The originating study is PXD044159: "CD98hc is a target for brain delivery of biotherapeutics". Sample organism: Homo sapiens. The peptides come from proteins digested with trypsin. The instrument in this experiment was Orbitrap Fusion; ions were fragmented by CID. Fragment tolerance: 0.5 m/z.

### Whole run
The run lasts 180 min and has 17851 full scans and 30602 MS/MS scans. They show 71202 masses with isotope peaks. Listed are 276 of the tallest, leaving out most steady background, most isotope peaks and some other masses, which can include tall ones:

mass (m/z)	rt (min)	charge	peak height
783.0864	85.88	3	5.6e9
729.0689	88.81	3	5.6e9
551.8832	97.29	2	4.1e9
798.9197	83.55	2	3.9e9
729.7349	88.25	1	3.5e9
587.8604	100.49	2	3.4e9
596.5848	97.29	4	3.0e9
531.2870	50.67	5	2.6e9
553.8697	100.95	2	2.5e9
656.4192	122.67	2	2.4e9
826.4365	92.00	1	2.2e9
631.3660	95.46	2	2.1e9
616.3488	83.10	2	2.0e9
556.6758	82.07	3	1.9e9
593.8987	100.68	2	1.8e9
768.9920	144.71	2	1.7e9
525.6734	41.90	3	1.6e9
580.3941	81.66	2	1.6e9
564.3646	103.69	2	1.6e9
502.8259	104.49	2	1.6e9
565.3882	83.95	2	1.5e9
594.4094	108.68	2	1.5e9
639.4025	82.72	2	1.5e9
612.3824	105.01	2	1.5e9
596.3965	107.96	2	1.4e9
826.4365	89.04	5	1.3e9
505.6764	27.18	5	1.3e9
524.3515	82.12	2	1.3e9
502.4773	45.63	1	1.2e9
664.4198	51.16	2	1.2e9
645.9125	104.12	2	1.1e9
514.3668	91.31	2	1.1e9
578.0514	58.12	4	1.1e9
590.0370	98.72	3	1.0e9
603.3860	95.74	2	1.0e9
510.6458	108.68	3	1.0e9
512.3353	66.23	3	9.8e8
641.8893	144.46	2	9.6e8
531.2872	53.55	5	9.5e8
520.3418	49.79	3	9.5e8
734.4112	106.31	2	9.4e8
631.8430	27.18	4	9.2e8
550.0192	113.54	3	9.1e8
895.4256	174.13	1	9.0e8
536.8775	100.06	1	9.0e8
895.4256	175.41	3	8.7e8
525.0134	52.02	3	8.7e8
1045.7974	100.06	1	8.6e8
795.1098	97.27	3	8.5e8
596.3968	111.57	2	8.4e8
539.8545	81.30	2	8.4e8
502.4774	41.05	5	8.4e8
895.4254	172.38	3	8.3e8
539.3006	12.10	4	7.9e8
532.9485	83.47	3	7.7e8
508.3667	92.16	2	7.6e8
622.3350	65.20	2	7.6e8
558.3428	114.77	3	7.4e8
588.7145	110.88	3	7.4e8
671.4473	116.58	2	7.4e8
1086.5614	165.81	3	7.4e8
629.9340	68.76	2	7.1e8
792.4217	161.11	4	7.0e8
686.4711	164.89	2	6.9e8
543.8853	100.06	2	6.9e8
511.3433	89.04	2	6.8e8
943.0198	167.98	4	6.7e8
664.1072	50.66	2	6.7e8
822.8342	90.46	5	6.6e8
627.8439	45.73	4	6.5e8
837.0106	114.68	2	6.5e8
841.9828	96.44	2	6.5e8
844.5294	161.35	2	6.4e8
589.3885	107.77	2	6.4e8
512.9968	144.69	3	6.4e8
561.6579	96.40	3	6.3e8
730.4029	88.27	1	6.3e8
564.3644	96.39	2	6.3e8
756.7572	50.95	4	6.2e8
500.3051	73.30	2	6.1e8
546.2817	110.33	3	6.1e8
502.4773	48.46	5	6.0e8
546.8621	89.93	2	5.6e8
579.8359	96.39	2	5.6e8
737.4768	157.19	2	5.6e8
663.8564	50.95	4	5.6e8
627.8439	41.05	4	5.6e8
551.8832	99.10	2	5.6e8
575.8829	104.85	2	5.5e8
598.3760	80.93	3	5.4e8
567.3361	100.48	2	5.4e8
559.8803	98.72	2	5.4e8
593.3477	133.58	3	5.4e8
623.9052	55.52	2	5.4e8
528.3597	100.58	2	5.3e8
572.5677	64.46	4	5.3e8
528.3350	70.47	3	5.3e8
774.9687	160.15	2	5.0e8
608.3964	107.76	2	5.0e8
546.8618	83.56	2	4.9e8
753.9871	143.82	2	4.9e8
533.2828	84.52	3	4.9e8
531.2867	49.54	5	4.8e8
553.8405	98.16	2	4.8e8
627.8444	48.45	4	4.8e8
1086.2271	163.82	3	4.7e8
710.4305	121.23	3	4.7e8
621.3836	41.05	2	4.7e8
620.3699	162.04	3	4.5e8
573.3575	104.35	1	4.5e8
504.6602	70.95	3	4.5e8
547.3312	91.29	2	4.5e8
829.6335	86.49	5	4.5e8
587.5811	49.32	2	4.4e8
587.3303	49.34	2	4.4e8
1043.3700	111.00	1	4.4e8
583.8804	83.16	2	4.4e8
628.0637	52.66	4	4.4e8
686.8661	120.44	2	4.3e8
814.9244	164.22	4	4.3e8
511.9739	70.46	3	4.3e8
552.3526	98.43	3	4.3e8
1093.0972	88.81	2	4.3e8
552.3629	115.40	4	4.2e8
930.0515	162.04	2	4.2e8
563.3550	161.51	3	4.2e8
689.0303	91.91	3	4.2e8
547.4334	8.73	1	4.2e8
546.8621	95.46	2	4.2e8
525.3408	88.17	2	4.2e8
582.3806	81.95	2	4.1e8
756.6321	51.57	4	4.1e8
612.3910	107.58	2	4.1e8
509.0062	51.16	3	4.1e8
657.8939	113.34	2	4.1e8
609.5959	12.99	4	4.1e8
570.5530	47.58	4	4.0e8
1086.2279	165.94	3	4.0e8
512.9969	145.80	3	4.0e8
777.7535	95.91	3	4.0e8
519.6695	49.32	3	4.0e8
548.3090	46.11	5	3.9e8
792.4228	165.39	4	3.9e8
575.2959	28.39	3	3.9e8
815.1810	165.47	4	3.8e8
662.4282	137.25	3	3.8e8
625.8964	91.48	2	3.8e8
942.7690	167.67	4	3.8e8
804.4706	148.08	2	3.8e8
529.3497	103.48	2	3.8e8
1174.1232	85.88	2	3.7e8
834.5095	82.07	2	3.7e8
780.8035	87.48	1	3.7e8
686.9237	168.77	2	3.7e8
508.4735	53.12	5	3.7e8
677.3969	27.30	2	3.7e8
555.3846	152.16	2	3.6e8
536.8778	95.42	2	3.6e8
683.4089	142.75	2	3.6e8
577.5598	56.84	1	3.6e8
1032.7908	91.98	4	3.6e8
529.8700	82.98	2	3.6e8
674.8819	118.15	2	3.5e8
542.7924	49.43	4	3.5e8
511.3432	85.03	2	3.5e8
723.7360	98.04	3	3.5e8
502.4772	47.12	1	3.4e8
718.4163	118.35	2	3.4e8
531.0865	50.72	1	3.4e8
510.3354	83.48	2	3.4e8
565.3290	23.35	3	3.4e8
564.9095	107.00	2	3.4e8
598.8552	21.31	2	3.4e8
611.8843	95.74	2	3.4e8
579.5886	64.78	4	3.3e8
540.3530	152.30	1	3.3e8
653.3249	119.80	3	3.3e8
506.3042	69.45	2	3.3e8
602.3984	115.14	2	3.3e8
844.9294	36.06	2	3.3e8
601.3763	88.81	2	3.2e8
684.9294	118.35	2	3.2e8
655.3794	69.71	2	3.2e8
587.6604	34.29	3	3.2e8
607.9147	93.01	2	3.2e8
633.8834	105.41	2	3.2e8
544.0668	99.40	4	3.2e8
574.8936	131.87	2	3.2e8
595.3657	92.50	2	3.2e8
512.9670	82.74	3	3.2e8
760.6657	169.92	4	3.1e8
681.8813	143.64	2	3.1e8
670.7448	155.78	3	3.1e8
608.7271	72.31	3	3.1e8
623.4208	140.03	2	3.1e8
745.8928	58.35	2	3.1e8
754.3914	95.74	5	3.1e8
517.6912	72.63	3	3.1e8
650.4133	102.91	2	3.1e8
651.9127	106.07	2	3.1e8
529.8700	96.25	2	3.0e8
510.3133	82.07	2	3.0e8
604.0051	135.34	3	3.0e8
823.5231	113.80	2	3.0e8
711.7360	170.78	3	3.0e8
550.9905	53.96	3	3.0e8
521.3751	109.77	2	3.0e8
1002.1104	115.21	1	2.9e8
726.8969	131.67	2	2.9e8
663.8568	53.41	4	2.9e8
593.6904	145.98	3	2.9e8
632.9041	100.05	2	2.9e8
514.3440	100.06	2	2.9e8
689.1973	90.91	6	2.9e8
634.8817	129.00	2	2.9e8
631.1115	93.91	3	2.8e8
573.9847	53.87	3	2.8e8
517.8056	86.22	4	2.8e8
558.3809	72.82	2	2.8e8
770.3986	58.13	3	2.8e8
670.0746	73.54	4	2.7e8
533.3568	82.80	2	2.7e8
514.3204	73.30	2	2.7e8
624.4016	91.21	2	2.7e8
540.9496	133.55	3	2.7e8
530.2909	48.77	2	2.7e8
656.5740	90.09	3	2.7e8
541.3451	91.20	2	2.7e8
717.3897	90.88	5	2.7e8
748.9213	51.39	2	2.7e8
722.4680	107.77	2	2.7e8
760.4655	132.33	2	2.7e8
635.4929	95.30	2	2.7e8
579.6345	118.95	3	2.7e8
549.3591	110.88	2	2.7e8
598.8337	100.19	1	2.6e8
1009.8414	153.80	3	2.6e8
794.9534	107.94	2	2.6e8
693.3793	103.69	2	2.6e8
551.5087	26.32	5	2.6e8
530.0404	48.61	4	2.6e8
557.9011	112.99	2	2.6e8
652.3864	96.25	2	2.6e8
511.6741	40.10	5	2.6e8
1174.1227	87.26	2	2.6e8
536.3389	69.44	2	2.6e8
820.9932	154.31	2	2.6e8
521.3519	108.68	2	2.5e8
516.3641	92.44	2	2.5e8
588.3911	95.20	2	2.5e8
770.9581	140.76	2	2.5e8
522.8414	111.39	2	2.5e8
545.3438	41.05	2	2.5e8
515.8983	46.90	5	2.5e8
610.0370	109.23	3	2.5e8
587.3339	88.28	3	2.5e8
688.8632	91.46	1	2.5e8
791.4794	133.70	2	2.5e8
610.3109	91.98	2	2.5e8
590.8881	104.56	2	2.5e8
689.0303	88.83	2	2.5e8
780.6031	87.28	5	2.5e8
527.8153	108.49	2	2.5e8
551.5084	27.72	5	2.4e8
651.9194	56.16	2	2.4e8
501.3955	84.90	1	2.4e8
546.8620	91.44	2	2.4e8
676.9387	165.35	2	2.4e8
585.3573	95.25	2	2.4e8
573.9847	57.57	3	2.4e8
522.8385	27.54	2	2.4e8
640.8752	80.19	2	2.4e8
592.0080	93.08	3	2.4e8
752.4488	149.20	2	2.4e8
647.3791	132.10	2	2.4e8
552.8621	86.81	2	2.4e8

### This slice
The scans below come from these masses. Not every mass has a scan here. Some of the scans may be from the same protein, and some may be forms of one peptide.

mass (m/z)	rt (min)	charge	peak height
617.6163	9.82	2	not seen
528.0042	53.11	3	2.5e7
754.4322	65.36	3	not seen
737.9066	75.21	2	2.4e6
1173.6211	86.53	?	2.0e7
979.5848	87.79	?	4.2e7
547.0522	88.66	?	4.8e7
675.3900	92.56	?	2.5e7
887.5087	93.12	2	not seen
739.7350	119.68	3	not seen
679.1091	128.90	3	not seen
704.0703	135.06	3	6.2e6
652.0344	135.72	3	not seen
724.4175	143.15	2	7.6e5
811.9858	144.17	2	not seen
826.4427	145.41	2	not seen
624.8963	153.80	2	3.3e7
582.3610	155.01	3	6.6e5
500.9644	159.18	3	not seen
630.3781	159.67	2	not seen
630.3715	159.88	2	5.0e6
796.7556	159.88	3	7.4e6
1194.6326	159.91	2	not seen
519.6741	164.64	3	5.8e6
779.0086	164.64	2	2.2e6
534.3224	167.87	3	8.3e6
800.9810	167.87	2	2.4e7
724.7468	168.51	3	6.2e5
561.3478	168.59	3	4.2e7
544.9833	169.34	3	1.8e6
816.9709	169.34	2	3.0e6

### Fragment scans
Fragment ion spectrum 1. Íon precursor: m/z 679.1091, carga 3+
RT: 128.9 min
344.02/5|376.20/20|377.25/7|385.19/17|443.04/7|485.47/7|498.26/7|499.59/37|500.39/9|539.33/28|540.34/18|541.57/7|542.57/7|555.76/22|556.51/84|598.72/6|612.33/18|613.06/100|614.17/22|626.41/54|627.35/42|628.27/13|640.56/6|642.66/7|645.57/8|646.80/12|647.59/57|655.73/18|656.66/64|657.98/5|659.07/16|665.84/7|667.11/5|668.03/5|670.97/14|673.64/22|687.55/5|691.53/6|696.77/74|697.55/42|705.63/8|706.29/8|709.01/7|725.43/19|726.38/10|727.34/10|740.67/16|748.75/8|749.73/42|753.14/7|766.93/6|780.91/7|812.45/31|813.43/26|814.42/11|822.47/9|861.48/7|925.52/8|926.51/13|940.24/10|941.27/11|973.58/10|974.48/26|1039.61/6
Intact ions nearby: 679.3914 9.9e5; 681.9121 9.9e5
Assignments: {"y1 +K(tmt)": 376.20, "y2 +Y": 539.33, "y3 +S": 626.41, "y4 +V": 725.43, "y5 +S": 812.45, "y6 +L": 925.52, "b5(2+)": 499.59, "b6(2+) +I": 555.76, "b7(2+) +L": 612.33, "b9(2+) +SV": 705.63, "y1 M+1": 377.25, "y4 M+1": 726.38}
Proposed peptides:
1. (tmt)-K(tmt)VPTIILSVSYK(tmt), probability 99%
Protein: Ankyrin repeat and sterile alpha motif domain-containing protein 1B (ANKS1B, Q7Z6G8)

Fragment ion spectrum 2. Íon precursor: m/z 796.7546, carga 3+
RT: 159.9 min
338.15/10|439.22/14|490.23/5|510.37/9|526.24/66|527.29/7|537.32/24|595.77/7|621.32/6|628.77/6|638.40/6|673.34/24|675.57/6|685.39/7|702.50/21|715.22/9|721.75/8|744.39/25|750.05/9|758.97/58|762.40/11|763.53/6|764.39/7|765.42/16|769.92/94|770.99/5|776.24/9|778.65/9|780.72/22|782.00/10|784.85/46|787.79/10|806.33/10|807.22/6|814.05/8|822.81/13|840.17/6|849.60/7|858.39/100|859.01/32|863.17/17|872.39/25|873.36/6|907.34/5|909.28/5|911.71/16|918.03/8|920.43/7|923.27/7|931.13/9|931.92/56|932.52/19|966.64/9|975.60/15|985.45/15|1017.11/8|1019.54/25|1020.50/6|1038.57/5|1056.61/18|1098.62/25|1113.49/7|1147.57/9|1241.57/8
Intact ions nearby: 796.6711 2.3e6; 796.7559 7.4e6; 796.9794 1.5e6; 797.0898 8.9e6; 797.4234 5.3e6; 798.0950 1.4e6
Assignments: {"y2 +YR": 338.15, "y3 +T": 439.22, "y4 +S": 526.24, "y5 +F": 673.34, "y6 +A": 744.39, "y7 +Q": 872.39, "y8 +L": 985.45, "y9 +Q": 1113.49, "y10 +Q": 1241.57, "y11(2+) +Q": 685.39, "b5": 762.40, "b7 +TG": 920.43, "b8 +V": 1019.54, "b8(2+)": 510.37, "b9 +Q": 1147.57, "b10(2+) +Q": 638.40, "b11(2+) +Q": 702.50, "b12(2+) +L": 758.97, "b13(2+) +Q": 822.81, "b14(2+) +A": 858.39, "b15(2+) +F": 931.92, "b16(2+) +S": 975.60, "b12-H2O(2+)": 750.05, "b14-H2O(2+)": 849.60, "b16-H2O(2+)": 966.64, "b17-H2O(2+)": 1017.11, "b18-H2O(2+)": 1098.62, "y14(2+) or b13-H2O(2+)": 814.05, "y4 M+1": 527.29, "y7 M+1": 873.36, "b8 M+1": 1020.50}
Proposed peptides:
1. (tmt)-FANSLTGVQQQLQAFSTYR, probability 99%
Protein: Spectrin beta chain, erythrocytic (SPTB, P11277)

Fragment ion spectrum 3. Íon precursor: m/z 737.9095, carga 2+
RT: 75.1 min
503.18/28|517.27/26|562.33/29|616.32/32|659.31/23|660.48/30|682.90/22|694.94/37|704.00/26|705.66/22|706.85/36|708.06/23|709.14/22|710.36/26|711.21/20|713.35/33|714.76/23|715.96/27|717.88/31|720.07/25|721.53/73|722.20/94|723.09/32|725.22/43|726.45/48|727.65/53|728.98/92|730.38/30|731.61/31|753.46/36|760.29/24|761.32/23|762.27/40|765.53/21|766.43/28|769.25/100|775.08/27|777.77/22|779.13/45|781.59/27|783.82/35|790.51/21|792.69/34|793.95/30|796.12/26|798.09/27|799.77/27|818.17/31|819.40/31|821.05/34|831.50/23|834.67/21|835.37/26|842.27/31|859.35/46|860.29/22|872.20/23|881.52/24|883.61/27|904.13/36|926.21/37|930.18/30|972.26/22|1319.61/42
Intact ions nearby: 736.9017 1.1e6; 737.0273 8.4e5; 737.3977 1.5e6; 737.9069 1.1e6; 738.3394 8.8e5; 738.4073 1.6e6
Assignments: {"y2 +WK(tmt)": 562.33, "y3 +C(cam)": 722.20, "y4 +H": 859.35, "y5 +I": 972.26, "b2 +(tmt)-SW": 503.18, "b3 +I": 616.32, "b4 +H": 753.46, "parent-H2O(2+)": 728.98, "y3 M+1": 723.09, "y4 M+1": 860.29}
Proposed peptides:
1. (tmt)-SWIHC(cam)WK(tmt), probability 90%
Protein: Mitochondrial carrier homolog 1 (MTCH1, Q9NZJ7)

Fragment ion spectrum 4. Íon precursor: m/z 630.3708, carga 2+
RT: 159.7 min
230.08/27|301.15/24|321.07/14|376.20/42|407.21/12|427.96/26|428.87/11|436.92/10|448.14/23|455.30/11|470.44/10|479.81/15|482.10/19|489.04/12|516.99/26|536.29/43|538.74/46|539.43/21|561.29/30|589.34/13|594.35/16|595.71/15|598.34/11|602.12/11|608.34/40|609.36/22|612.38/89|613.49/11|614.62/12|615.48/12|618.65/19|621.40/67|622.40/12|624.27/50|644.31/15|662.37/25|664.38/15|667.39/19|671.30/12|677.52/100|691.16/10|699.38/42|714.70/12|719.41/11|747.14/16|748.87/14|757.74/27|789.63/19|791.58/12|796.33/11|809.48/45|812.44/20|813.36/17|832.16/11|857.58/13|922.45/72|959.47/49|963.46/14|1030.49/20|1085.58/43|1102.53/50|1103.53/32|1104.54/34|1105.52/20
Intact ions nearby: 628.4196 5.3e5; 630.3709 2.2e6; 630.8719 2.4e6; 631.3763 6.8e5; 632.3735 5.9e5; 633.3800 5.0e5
Assignments: {"y4": 598.34, "y5 +T": 699.38, "y6 +L": 812.44, "y7 +F": 959.47, "b1 +(tmt)-A": 301.15, "b2 +F": 448.14, "b3 +L": 561.29, "b4 +T": 662.37, "b5 +F": 809.48, "b6 +L": 922.45, "b7 +Y": 1085.58, "y2-NH3": 321.07, "b4-H2O": 644.31, "parent-H2O(2+)": 621.40}
Proposed peptides:
1. (tmt)-AFLTFLYR, probability 99%
Protein: DENN domain-containing protein 4B (DENND4B, O75064)

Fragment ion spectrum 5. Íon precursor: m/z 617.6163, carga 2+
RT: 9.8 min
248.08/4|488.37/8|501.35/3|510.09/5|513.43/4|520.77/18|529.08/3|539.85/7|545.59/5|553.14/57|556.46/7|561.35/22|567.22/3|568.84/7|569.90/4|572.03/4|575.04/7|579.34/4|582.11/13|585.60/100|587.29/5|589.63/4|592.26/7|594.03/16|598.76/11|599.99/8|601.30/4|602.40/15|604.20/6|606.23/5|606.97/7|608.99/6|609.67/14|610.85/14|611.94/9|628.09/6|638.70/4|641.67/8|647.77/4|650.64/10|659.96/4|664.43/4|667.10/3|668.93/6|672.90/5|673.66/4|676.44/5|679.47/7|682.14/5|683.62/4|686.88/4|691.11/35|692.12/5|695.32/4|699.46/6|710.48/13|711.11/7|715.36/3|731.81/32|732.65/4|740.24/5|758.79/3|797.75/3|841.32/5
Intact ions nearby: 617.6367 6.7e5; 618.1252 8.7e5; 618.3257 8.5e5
Assignments: no ion series assigned
Proposed peptides: unassigned

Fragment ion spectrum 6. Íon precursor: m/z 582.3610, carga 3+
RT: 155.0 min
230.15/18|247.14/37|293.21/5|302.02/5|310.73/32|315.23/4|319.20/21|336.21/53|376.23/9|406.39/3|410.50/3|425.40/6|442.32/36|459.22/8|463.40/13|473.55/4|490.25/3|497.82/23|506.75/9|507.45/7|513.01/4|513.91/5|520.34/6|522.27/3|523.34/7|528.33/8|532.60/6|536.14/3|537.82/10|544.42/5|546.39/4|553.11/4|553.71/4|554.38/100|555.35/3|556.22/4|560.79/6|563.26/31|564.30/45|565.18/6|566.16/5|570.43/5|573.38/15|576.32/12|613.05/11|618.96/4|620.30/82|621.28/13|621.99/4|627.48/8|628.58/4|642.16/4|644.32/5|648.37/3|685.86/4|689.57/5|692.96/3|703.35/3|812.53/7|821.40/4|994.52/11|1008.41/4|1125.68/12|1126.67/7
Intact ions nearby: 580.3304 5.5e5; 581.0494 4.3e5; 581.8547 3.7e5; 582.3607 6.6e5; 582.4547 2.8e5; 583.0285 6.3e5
Assignments: {"y1 +K(tmt)": 376.23, "y2 +M(ox)": 523.34, "y3 +P": 620.30, "y3(2+)": 310.73, "b4": 644.32, "b6 +PA": 812.53, "b7(2+) +L": 463.40, "b8(2+) +S": 506.75, "b9 +L": 1125.68, "b9(2+)": 563.26, "b8-H2O": 994.52, "b8-H2O(2+)": 497.82, "b9-H2O(2+)": 554.38, "parent-H2O(3+)": 576.32, "y3 M+1": 621.28, "b9 M+1": 1126.67}
Proposed peptides:
1. (tmt)-SLTLPALSLPM(ox)K(tmt), probability 99%
Protein: Rho GTPase-activating protein 31 (ARHGAP31, Q2M1Z3)

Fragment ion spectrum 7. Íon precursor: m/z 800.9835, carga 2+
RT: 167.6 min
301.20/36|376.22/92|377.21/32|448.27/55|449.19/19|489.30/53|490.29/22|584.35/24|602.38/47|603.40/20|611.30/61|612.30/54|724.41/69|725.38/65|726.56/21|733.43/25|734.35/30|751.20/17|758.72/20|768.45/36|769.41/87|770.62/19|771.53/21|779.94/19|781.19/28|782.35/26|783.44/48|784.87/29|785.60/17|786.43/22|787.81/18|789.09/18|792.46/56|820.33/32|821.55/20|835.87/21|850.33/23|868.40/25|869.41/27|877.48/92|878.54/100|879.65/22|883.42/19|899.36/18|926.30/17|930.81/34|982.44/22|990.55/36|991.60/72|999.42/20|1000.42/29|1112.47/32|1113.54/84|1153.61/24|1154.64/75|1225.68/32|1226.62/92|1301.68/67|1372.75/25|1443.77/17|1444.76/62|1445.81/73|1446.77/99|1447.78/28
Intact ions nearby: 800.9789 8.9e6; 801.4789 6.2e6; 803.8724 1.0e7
Assignments: {"y1 +K(tmt)": 376.22, "y2 +I": 489.30, "y3 +L": 602.38, "y4 +M": 733.43, "y5 +S": 820.33, "y6 +G": 877.48, "y7 +L": 990.55, "y8 +Y": 1153.61, "b1 +(tmt)-A": 301.20, "b2 +F": 448.27, "b3 +Y": 611.30, "b4 +L": 724.41, "b6 +GS": 868.40, "b7 +M": 999.42, "b8 +L": 1112.47, "b9 +I": 1225.68, "y3-H2O": 584.35, "b6-H2O": 850.33, "y1 M+1": 377.21, "b2 M+1": 449.19, "y2 M+1": 490.29, "y3 M+1": 603.40}
Proposed peptides:
1. (tmt)-AFYLGSMLIK(tmt), probability 99%
Protein: Ankyrin repeat and sterile alpha motif domain-containing protein 1B (ANKS1B, Q7Z6G8)

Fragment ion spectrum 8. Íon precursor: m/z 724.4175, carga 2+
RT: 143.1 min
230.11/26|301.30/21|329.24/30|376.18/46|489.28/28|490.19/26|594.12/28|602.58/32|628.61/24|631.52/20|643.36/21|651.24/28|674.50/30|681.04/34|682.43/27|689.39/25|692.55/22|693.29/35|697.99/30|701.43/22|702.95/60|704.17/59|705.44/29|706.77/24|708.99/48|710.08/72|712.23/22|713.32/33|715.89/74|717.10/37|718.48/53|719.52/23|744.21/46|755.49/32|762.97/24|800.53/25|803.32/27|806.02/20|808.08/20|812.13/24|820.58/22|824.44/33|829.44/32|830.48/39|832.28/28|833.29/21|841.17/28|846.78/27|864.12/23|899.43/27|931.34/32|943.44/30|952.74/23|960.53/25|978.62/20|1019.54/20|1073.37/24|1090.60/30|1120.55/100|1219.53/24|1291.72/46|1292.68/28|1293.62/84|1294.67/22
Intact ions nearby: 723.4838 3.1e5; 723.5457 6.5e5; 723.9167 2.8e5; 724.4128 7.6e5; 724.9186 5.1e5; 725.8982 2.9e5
Assignments: {"y6": 718.48, "y7 +N": 832.28, "b1 +(tmt)-V": 329.24, "b5": 829.44, "y4-NH3": 489.28, "y6-NH3": 701.43, "b4-H2O": 712.23, "b4-NH3": 713.32, "a1": 301.30, "y6 M+1": 719.52}
Proposed peptides:
1. (tmt)-VTWNVLFSPR, probability 65%
Protein: BTB/POZ domain-containing protein 17 (BTBD17, A6NE02), if the peptide is right

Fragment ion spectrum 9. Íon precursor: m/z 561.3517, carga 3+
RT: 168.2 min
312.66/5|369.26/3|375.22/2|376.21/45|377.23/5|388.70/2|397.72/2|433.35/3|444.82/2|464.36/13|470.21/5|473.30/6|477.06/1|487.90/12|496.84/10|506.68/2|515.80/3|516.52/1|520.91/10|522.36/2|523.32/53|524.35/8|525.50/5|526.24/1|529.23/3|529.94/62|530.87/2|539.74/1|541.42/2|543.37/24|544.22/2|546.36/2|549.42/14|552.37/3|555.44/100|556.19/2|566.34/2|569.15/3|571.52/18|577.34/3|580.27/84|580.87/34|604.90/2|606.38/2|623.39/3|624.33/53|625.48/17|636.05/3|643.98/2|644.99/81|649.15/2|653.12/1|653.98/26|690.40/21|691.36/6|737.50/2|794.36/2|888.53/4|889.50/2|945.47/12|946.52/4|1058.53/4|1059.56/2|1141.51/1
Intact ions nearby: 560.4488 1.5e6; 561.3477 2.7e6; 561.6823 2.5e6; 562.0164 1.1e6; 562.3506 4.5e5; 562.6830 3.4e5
Assignments: {"y1 +K(tmt)": 376.21, "y2 +F": 523.32, "y3 +T": 624.33, "y3(2+)": 312.66, "y4 +I": 737.50, "y4(2+)": 369.26, "y5 +G": 794.36, "y7(2+) +PT": 496.84, "b3 +(tmt)-VTF": 577.34, "b4 +L": 690.40, "b6 +PT": 888.53, "b6(2+)": 444.82, "b7 +G": 945.47, "b7(2+)": 473.30, "b8 +I": 1058.53, "b8(2+)": 529.94, "b9(2+) +T": 580.27, "b10(2+) +F": 653.98, "y3-H2O": 606.38, "y5-H2O(2+)": 388.70, "y7-H2O(2+)": 487.90, "b7-H2O(2+)": 464.36, "b8-H2O(2+)": 520.91, "b9-H2O(2+)": 571.52, "b10-H2O(2+)": 644.99, "a3": 549.42, "parent-H2O(3+)": 555.44, "y1 M+1": 377.23, "y2 M+1": 524.35, "y3 M+1": 625.48, "b4 M+1": 691.36, "b6 M+1": 889.50, "b7 M+1": 946.52, "b8 M+1": 1059.56}
Proposed peptides:
1. (tmt)-VTFLPTGITFK(tmt), probability 90%
Protein: Junctional adhesion molecule A (F11R, Q9Y624)

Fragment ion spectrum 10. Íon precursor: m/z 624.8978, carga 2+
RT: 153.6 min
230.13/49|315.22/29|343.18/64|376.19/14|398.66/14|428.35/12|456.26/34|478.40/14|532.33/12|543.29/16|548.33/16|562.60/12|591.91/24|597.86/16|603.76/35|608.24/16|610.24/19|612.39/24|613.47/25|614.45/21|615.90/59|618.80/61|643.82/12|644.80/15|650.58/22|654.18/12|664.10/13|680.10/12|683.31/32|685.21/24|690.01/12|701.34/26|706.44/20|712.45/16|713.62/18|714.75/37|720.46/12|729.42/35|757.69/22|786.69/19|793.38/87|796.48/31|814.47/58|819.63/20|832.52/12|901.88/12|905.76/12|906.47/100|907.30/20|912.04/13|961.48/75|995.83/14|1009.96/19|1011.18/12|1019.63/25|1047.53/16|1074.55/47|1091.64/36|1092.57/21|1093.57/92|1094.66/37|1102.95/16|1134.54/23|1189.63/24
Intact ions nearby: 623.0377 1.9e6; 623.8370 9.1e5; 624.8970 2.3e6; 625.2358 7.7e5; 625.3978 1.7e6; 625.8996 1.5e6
Assignments: {"y4": 548.33, "y6 +AS": 706.44, "y7 +S": 793.38, "y8 +I": 906.47, "b1 +(tmt)-L": 343.18, "b2 +I": 456.26, "b3 +S": 543.29, "b5 +AS": 701.34, "b6 +L": 814.47, "b7 +F": 961.48, "b8 +L": 1074.55, "b5-H2O": 683.31, "b6-H2O": 796.48, "a1": 315.22, "a2": 428.35, "parent-H2O(2+)": 615.90, "y8 M+1": 907.30}
Proposed peptides:
1. (tmt)-LISASLFLR, probability 99%
Protein: Disabled homolog 2-interacting protein (DAB2IP, Q5VWQ8) (or a close relative)

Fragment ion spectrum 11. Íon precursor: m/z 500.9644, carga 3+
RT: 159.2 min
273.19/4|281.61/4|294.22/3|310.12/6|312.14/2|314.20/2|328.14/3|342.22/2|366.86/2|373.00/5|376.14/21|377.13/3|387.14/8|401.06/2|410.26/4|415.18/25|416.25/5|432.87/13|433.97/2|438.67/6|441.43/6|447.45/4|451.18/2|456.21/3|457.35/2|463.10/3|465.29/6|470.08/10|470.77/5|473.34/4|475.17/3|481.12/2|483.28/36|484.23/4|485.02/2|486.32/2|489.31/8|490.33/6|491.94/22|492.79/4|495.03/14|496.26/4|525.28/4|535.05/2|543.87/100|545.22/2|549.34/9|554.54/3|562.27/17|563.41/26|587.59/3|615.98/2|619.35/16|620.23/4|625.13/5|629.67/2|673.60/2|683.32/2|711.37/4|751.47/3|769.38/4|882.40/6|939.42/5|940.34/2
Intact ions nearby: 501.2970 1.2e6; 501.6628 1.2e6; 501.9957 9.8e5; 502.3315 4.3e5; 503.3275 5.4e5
Assignments: {"y1 +K(tmt)": 376.14, "y2 +W": 562.27, "y3 +G": 619.35, "y6(2+) +GSL": 438.67, "y8(2+) +PL": 543.87, "b4": 415.18, "b8": 769.38, "b9 +L": 882.40, "b10 +G": 939.42, "b10(2+)": 470.08, "b11(2+) +W": 563.41, "y2-NH3": 545.22, "b9-H2O(2+)": 432.87, "a4": 387.14, "y1 M+1": 377.13, "b4 M+1": 416.25, "y3 M+1": 620.23, "b10 M+1": 940.34}
Proposed peptides:
1. FGPIPLGSLGWK(tmt), probability 99%
Protein: NADH dehydrogenase [ubiquinone] 1 alpha subcomplex subunit 9, mitochondrial (NDUFA9, Q16795)

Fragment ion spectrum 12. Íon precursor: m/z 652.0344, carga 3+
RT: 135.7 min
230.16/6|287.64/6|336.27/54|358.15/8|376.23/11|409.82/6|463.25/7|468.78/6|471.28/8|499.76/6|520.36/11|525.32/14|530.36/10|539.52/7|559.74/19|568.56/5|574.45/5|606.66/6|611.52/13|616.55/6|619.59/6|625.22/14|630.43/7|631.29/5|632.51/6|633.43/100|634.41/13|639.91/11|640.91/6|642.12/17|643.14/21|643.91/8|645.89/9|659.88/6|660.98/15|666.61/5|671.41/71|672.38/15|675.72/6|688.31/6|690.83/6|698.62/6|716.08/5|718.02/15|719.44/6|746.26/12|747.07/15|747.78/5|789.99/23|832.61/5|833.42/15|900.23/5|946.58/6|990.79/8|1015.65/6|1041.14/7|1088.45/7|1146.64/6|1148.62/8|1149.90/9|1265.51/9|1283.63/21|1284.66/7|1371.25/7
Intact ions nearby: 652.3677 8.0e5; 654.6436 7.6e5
Assignments: {"y1 +K(tmt)": 376.23, "y3 +PT": 574.45, "y3(2+)": 287.64, "y4 +P": 671.41, "y4(2+)": 336.27, "y5(2+) +F": 409.82, "b1 +(tmt)-Q": 358.15, "b6(2+)": 468.78, "b9 +LSF": 1283.63, "b9(2+)": 642.12, "b10(2+) +P": 690.83, "b8-H2O(2+)": 559.74, "b9-H2O(2+)": 633.43, "b7(2+) or b3-NH3": 525.32, "b12(2+) or y12-H2O(2+)": 789.99, "y4 M+1": 672.38, "b9 M+1": 1284.66}
Proposed peptides:
1. (tmt)-QALC(cam)YALSFPPTK(tmt), probability 90%
Protein: Rho guanine nucleotide exchange factor 17 (ARHGEF17, Q96PE2)

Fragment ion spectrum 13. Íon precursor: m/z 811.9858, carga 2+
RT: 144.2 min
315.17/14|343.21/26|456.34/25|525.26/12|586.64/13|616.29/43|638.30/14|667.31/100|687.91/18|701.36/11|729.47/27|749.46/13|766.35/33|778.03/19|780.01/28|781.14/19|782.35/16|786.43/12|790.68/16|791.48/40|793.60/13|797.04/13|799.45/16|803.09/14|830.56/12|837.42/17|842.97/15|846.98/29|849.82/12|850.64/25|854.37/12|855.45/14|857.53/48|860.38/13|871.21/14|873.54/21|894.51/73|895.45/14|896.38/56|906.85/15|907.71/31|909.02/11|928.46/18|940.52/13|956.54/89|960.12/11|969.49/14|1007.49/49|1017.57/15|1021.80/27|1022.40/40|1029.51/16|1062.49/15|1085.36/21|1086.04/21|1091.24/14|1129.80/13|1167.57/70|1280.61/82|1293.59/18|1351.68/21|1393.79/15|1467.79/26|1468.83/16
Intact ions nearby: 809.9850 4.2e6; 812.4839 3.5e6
Assignments: {"y6": 667.31, "y7 +V": 766.35, "y8 +A": 837.42, "y9 +G": 894.51, "y10 +I": 1007.49, "y11 +C(cam)": 1167.57, "y12 +L": 1280.61, "b1 +(tmt)-I": 343.21, "b2 +L": 456.34, "b3 +C(cam)": 616.29, "b4 +I": 729.47, "b5 +G": 786.43, "b6 +A": 857.53, "b7 +V": 956.54, "b11": 1351.68, "a1": 315.17, "a4": 701.36, "parent-H2O(2+)": 803.09, "y9 M+1": 895.45}
Proposed peptides:
1. (tmt)-ILC(cam)IGAVPGLQPR, probability 99%
Protein: Rho guanine nucleotide exchange factor 17 (ARHGEF17, Q96PE2)

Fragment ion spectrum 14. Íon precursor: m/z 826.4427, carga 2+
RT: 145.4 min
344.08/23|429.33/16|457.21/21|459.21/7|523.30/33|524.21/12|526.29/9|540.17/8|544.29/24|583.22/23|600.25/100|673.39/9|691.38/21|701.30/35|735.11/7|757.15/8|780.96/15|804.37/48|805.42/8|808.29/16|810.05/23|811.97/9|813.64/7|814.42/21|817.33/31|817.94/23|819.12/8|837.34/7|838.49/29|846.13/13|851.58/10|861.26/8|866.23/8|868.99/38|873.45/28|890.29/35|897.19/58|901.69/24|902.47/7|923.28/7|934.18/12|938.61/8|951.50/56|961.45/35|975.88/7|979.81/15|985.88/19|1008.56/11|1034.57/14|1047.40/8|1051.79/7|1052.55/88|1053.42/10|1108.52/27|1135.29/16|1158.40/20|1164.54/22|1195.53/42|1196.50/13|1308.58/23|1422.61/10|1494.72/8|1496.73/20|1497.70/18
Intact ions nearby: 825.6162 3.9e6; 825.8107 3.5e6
Assignments: {"y5": 600.25, "y6 +T": 701.30, "y7 +L": 814.42, "y8 +F": 961.45, "y9 +F": 1108.52, "y10 +S": 1195.53, "y11 +L": 1308.58, "b1 +(tmt)-N": 344.08, "b2 +L": 457.21, "b3 +S": 544.29, "b4 +F": 691.38, "b5 +F": 838.49, "b6 +L": 951.50, "b7 +T": 1052.55, "y5-NH3": 583.22, "b3-H2O": 526.29, "b4-H2O": 673.39, "b7-H2O": 1034.57, "a2": 429.33, "parent-H2O(2+)": 817.33, "b7 M+1": 1053.42, "y10 M+1": 1196.50}
Proposed peptides:
1. (tmt)-NLSFFLTPPC(cam)AR, probability 99%
Protein: Signal transducer and activator of transcription 1-alpha/beta (STAT1, P42224)

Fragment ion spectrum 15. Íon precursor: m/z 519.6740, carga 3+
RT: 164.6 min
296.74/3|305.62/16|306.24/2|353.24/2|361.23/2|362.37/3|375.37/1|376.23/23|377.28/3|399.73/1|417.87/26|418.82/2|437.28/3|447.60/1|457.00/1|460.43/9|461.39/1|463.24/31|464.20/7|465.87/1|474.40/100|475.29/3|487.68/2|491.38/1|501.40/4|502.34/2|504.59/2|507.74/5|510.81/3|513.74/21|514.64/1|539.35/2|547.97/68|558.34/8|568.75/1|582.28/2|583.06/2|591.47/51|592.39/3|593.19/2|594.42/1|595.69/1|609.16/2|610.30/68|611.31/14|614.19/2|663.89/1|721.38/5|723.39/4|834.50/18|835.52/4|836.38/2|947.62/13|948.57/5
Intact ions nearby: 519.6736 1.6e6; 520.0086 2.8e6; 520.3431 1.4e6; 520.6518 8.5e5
Assignments: {"y1 +K(tmt)": 376.23, "y2 +S": 463.24, "y3 +F": 610.30, "y3(2+)": 305.62, "y4 +I": 723.39, "y4(2+)": 362.37, "b6": 721.38, "b7 +L": 834.50, "b7(2+)": 417.87, "b8 +I": 947.62, "b8(2+)": 474.40, "b9(2+) +F": 547.97, "b10(2+) +S": 591.47, "b10-H2O(2+)": 582.28, "parent-H2O(3+)": 513.74, "y1 M+1": 377.28, "y2 M+1": 464.20, "y3 M+1": 611.31, "b7 M+1": 835.52, "b8 M+1": 948.57}
Proposed peptides:
1. RPLILQLIFSK(tmt), probability 99%
Protein: Dynamin-2 (DNM2, P50570)

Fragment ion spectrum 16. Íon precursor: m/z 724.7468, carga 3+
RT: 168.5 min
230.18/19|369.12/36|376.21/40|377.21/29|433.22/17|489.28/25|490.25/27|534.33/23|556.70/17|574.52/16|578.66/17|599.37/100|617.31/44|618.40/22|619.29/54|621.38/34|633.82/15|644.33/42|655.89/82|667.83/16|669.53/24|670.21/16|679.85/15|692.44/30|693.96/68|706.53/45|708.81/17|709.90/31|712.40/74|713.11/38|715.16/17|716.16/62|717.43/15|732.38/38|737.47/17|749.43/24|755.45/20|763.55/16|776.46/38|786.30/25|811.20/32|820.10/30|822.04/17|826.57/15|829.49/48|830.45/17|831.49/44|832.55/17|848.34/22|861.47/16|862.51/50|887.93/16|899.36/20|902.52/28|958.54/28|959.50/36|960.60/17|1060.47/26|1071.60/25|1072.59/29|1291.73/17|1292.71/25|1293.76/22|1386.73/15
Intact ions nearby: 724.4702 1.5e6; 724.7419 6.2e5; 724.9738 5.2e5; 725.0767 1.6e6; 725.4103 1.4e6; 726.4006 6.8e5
Assignments: {"y1 +K(tmt)": 376.21, "y2 +G": 433.22, "y3 +T": 534.33, "y4 +S": 621.38, "y5 +Q": 749.43, "y6 +L": 862.51, "b3 +(tmt)-EEM": 619.29, "b6 +ASA": 848.34, "b8 +LV": 1060.47, "b9(2+) +H": 599.37, "b10(2+) +I": 655.89, "b11(2+) +L": 712.40, "b12(2+) +Q": 776.46, "b13(2+) +S": 820.10, "y7-NH3": 958.54, "b10-H2O": 1292.71, "b14-H2O(2+)": 861.47, "b10-H2O M+1": 1293.76}
Proposed peptides:
1. (tmt)-EEMASALVHILQSTGK(tmt), probability 90%
Protein: Disabled homolog 2-interacting protein (DAB2IP, Q5VWQ8)

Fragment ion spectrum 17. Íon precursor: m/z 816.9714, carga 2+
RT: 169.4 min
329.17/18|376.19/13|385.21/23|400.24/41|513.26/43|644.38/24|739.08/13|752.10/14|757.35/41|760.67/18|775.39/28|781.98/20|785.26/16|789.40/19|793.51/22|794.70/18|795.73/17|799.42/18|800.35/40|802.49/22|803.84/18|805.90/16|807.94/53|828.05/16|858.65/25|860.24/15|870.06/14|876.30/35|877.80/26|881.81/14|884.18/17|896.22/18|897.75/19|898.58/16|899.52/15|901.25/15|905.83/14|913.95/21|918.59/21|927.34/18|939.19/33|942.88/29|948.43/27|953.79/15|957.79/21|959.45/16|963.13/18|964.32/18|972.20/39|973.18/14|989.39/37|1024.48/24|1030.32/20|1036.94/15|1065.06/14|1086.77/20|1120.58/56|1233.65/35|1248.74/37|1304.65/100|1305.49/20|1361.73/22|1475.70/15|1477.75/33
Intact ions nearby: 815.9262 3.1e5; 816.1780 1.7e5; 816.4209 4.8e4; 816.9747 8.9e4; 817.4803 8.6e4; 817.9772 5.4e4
Assignments: {"y3 +LPR": 385.21, "y6 +NFE": 775.39, "y7 +T": 876.30, "y8 +I": 989.39, "y9 +M": 1120.58, "y10 +I": 1233.65, "y11 +A": 1304.65, "b1 +(tmt)-V": 329.17, "b2 +A": 400.24, "b3 +I": 513.26, "b4 +M": 644.38, "b5 +I": 757.35, "b9": 1248.74, "b10 +L": 1361.73, "parent-H2O(2+)": 807.94, "y11 M+1": 1305.49}
Proposed peptides:
1. (tmt)-VAIMITNFELPR, probability 99%
Protein: Anoctamin-6 (ANO6, Q4KMQ2)

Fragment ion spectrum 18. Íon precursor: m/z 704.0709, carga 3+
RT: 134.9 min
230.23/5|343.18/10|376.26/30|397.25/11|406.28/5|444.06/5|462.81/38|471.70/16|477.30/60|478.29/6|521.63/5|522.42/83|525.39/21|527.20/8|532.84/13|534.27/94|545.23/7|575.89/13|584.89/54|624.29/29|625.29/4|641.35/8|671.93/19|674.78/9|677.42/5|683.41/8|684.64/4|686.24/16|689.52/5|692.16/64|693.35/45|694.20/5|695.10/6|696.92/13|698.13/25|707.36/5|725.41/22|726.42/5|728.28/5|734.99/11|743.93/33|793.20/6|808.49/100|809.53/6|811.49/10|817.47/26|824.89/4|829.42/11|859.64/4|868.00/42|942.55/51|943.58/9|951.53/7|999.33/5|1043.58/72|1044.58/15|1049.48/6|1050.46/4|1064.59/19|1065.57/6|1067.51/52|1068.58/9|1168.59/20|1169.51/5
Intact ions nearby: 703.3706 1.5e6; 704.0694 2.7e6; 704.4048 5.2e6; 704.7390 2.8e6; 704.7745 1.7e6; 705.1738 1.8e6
Assignments: {"y1 +K(tmt)": 376.26, "y2 +T": 477.30, "y3 +F": 624.29, "y4 +T": 725.41, "y7 +PNM": 1067.51, "y7(2+)": 534.27, "y8 +T": 1168.59, "y8(2+)": 584.89, "y10(2+) +TI": 692.16, "b3 +(tmt)-AII": 527.20, "b5 +NS": 728.28, "b6 +T": 829.42, "b7 +I": 942.55, "b7(2+)": 471.70, "b8 +T": 1043.58, "b8(2+)": 522.42, "b12(2+)": 743.93, "b13(2+) +F": 817.47, "b14(2+) +T": 868.00, "y4-H2O": 707.36, "y7-H2O(2+)": 525.39, "y8-H2O(2+)": 575.89, "b2-NH3": 397.25, "b6-H2O": 811.49, "b7-H2O(2+)": 462.81, "b12-H2O(2+)": 734.99, "b13-H2O(2+)": 808.49, "b4 or y9(2+)": 641.35, "parent-H2O(3+)": 698.13, "y2 M+1": 478.29, "y3 M+1": 625.29, "b7 M+1": 943.58, "b8 M+1": 1044.58, "y7 M+1": 1068.58, "y8 M+1": 1169.51}
Proposed peptides:
1. (tmt)-AIINSTITPNMTFTK(tmt), probability 99%
Protein: Homer protein homolog 1 (HOMER1, Q86YM7)

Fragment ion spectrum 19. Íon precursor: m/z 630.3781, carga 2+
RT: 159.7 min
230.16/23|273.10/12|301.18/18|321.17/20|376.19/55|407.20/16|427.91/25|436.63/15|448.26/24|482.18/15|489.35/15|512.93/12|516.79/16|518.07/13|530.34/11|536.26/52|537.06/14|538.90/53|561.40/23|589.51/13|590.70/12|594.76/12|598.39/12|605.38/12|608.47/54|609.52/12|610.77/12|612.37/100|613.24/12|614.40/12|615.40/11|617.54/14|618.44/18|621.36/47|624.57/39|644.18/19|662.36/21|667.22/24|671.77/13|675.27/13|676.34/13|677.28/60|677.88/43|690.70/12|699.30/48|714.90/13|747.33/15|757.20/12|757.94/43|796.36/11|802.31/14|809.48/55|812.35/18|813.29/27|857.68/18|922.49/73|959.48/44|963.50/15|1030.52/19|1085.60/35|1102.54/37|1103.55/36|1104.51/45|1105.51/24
Same precursor as scan 4 and at about the same time. Recurring here: scan 4's b4, b5, b6, b7, y4, y5, y6 and y7.
Assignments: {"y4": 598.39, "y5 +T": 699.30, "y6 +L": 812.35, "y7 +F": 959.48, "b1 +(tmt)-A": 301.18, "b2 +F": 448.26, "b3 +L": 561.40, "b4 +T": 662.36, "b5 +F": 809.48, "b6 +L": 922.49, "b7 +Y": 1085.60, "y2-NH3": 321.17, "a1": 273.10, "parent-H2O(2+)": 621.36}
Proposed peptides:
1. (tmt)-AFLTFLYR, probability 90%
Protein: DENN domain-containing protein 4B (DENND4B, O75064)

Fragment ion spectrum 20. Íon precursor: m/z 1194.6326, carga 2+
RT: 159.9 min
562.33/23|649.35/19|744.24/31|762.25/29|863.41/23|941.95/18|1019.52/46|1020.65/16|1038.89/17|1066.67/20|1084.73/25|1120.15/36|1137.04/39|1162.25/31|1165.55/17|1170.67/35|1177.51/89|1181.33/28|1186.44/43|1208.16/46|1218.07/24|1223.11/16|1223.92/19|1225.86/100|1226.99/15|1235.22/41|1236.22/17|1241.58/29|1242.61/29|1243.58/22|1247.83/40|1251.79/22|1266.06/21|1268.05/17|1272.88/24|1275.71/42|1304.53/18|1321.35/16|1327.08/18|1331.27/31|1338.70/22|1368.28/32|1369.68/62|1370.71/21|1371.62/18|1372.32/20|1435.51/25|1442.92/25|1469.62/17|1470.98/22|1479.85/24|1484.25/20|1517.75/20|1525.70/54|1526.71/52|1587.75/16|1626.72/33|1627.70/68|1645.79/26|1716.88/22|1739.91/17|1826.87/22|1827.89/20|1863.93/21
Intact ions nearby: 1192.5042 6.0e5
Same neutral mass as scan 2, at another charge and at about the same time. Shared peaks include scan 2's b5, b8, y6 and y10.
Assignments: {"y6": 744.24, "y10": 1241.58, "y11 +Q": 1369.68, "y13 +GV": 1525.70, "y14 +T": 1626.72, "y15 +L": 1739.91, "y16 +S": 1826.87, "b3 +(tmt)-FAN": 562.33, "b4 +S": 649.35, "b5 +L": 762.25, "b6 +T": 863.41, "b8 +GV": 1019.52, "b10 +QQ": 1275.71, "b8 M+1": 1020.65, "y11 M+1": 1370.71, "y13 M+1": 1526.71, "y16 M+1": 1827.89}
Proposed peptides:
1. (tmt)-FANSLTGVQQQLQAFSTYR, probability 90%
Protein: Spectrin beta chain, erythrocytic (SPTB, P11277)

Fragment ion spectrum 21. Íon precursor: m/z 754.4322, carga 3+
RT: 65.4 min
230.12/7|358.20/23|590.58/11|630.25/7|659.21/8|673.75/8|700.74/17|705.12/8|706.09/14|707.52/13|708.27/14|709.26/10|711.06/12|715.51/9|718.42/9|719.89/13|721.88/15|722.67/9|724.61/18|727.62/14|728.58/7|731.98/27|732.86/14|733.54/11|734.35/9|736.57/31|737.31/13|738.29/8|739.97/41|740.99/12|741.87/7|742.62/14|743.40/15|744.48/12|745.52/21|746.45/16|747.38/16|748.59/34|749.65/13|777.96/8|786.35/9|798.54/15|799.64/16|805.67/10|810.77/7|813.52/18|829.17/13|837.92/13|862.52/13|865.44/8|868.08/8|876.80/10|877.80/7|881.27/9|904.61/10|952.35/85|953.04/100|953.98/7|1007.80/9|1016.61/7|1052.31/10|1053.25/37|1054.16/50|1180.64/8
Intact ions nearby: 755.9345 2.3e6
Assignments: {"y5": 798.54, "y8(2+) +PQR": 590.58, "y9(2+) +H": 659.21, "y14(2+)": 952.35, "b1 +(tmt)-Q": 358.20, "b10(2+)": 731.98}
Proposed peptides:
1. (tmt)-QPC(cam)MPTHPQRPLVLK(tmt) picked at isotope +1, probability 40%
Protein: Signal transducer and activator of transcription 1-alpha/beta (STAT1, P42224) (or a close relative), if the peptide is right

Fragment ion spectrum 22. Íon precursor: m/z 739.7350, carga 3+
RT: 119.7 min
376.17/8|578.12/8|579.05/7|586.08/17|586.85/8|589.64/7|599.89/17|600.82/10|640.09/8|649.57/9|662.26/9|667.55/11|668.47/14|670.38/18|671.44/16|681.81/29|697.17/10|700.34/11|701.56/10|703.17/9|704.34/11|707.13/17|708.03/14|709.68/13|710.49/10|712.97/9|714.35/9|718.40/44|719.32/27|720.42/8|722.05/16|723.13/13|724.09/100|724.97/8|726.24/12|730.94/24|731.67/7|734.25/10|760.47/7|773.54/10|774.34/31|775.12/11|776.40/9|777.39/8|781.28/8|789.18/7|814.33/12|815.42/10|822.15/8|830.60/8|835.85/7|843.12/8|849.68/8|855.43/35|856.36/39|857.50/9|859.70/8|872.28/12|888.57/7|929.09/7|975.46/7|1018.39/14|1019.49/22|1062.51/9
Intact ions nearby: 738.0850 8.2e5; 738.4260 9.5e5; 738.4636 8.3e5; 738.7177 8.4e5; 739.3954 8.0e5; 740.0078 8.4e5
Assignments: {"y6": 670.38, "y8 +GQ": 855.43, "y9 +Y": 1018.39, "y10(2+) +H": 578.12, "y15(2+)": 888.57, "b6": 975.46, "b7 +S": 1062.51, "b9(2+) +HY": 681.81, "b11(2+) +GQ": 774.34, "b13(2+) +PV": 872.28, "b14(2+) +L": 929.09}
Proposed peptides:
1. (tmt)-VLMQ(deam)LC(cam)SHYGQPVLSVR, probability 65%
2. (tmt)-VLMQLC(cam)SHYGQPVLSVR picked at isotope +1, probability 20%
The extra dalton could be deamidation or an isotope peak.
Protein: DENN domain-containing protein 4B (DENND4B, O75064)

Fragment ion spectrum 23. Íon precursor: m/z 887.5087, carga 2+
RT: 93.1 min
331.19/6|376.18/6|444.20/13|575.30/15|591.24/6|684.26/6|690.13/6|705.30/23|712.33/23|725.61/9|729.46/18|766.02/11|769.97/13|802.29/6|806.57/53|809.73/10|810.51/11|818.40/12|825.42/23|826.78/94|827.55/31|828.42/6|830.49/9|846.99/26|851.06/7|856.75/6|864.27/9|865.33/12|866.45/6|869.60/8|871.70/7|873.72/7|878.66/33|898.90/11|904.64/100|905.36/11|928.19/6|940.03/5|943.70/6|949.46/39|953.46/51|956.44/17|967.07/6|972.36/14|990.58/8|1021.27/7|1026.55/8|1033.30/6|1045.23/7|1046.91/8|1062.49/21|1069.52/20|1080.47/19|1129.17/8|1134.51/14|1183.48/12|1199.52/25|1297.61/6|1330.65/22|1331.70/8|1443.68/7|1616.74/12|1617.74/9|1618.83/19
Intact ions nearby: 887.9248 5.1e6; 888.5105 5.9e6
Assignments: {"y1 +K(tmt)": 376.18, "y3 +NT": 591.24, "y4 +N": 705.30, "y5 +I": 818.40, "y6 +M": 949.46, "y7 +L": 1062.49, "y8 +H": 1199.52, "y9 +M": 1330.65, "y10 +I": 1443.68, "b1 +(tmt)-T": 331.19, "b2 +I": 444.20, "b3 +M": 575.30, "b4 +H": 712.33, "b5 +L": 825.42, "b6 +M": 956.44, "b7 +I": 1069.52, "b8 +N": 1183.48, "b9 +N": 1297.61, "a4": 684.26, "parent-H2O(2+)": 878.66, "y9 M+1": 1331.70}
Proposed peptides:
1. (tmt)-TIMHLMINNTK(tmt), probability 99%
Protein: Dynamin-2 (DNM2, P50570) (or a close relative)

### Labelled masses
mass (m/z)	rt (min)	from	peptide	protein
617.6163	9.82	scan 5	no label	-
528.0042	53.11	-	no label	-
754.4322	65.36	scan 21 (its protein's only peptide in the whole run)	(tmt)-QPC(cam)MPTHPQRPLVLK(tmt) picked at isotope +1 (only a guess)	STAT1 (or a close relative), if the peptide is right (rests on one peptide)
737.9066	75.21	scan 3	(tmt)-SWIHC(cam)WK(tmt)	MTCH1
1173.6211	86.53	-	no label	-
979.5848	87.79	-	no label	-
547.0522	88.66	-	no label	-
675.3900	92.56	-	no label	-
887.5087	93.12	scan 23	(tmt)-TIMHLMINNTK(tmt)	DNM2 (or a close relative)
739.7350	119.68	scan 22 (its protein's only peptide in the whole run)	(tmt)-VLMQ(deam)LC(cam)SHYGQPVLSVR (uncertain)	DENND4B (rests on one peptide)
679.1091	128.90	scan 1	(tmt)-K(tmt)VPTIILSVSYK(tmt)	ANKS1B
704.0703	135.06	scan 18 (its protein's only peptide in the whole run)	(tmt)-AIINSTITPNMTFTK(tmt)	HOMER1 (rests on one peptide)
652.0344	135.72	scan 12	(tmt)-QALC(cam)YALSFPPTK(tmt)	ARHGEF17
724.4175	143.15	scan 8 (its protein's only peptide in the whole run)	(tmt)-VTWNVLFSPR (uncertain)	BTBD17, if the peptide is right (rests on one peptide)
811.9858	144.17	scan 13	(tmt)-ILC(cam)IGAVPGLQPR	ARHGEF17
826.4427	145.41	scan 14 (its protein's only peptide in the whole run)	(tmt)-NLSFFLTPPC(cam)AR	STAT1 (rests on one peptide)
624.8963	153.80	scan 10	(tmt)-LISASLFLR	DAB2IP (or a close relative)
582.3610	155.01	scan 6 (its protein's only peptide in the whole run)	(tmt)-SLTLPALSLPM(ox)K(tmt)	ARHGAP31 (rests on one peptide)
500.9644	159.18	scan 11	FGPIPLGSLGWK(tmt)	NDUFA9
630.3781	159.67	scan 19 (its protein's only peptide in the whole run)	(tmt)-AFLTFLYR	DENND4B (rests on one peptide)
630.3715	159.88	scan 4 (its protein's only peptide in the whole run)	(tmt)-AFLTFLYR	DENND4B (rests on one peptide)
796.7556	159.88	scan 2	(tmt)-FANSLTGVQQQLQAFSTYR	SPTB
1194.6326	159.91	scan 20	(tmt)-FANSLTGVQQQLQAFSTYR	SPTB
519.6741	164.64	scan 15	RPLILQLIFSK(tmt)	DNM2
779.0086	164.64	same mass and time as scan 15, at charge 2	RPLILQLIFSK(tmt)	DNM2
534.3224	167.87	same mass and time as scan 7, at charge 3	(tmt)-AFYLGSMLIK(tmt)	ANKS1B
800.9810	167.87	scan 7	(tmt)-AFYLGSMLIK(tmt)	ANKS1B
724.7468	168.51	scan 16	(tmt)-EEMASALVHILQSTGK(tmt)	DAB2IP
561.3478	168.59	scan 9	(tmt)-VTFLPTGITFK(tmt)	F11R
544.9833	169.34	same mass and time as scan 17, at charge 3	(tmt)-VAIMITNFELPR	ANO6
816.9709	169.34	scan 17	(tmt)-VAIMITNFELPR	ANO6

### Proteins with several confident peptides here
- Scans 1 and 7: 2 peptides of Ankyrin repeat and sterile alpha motif domain-containing protein 1B (ANKS1B, Q7Z6G8). These scans cover residues 1064-1073 and 1101-1112 of its 1248 residues.
- Scans 4, 19 and 22: 2 peptides of DENN domain-containing protein 4B (DENND4B, O75064). These scans cover residues 332-339 and 818-834 of its 1496 residues.
- Scans 10 and 16: 2 peptides of Disabled homolog 2-interacting protein (DAB2IP, Q5VWQ8). These scans cover residues 373-388 and 516-524 of its 1189 residues. 1 of the peptides could also come from a close relative.
- Scans 12 and 13: 2 peptides of Rho guanine nucleotide exchange factor 17 (ARHGEF17, Q96PE2). These scans cover residues 1423-1435 and 1550-1562 of its 2063 residues.
- Scans 15 and 23: 2 peptides of Dynamin-2 (DNM2, P50570). These scans cover residues 67-77 and 678-688 of its 870 residues. 1 of the peptides could also come from a close relative.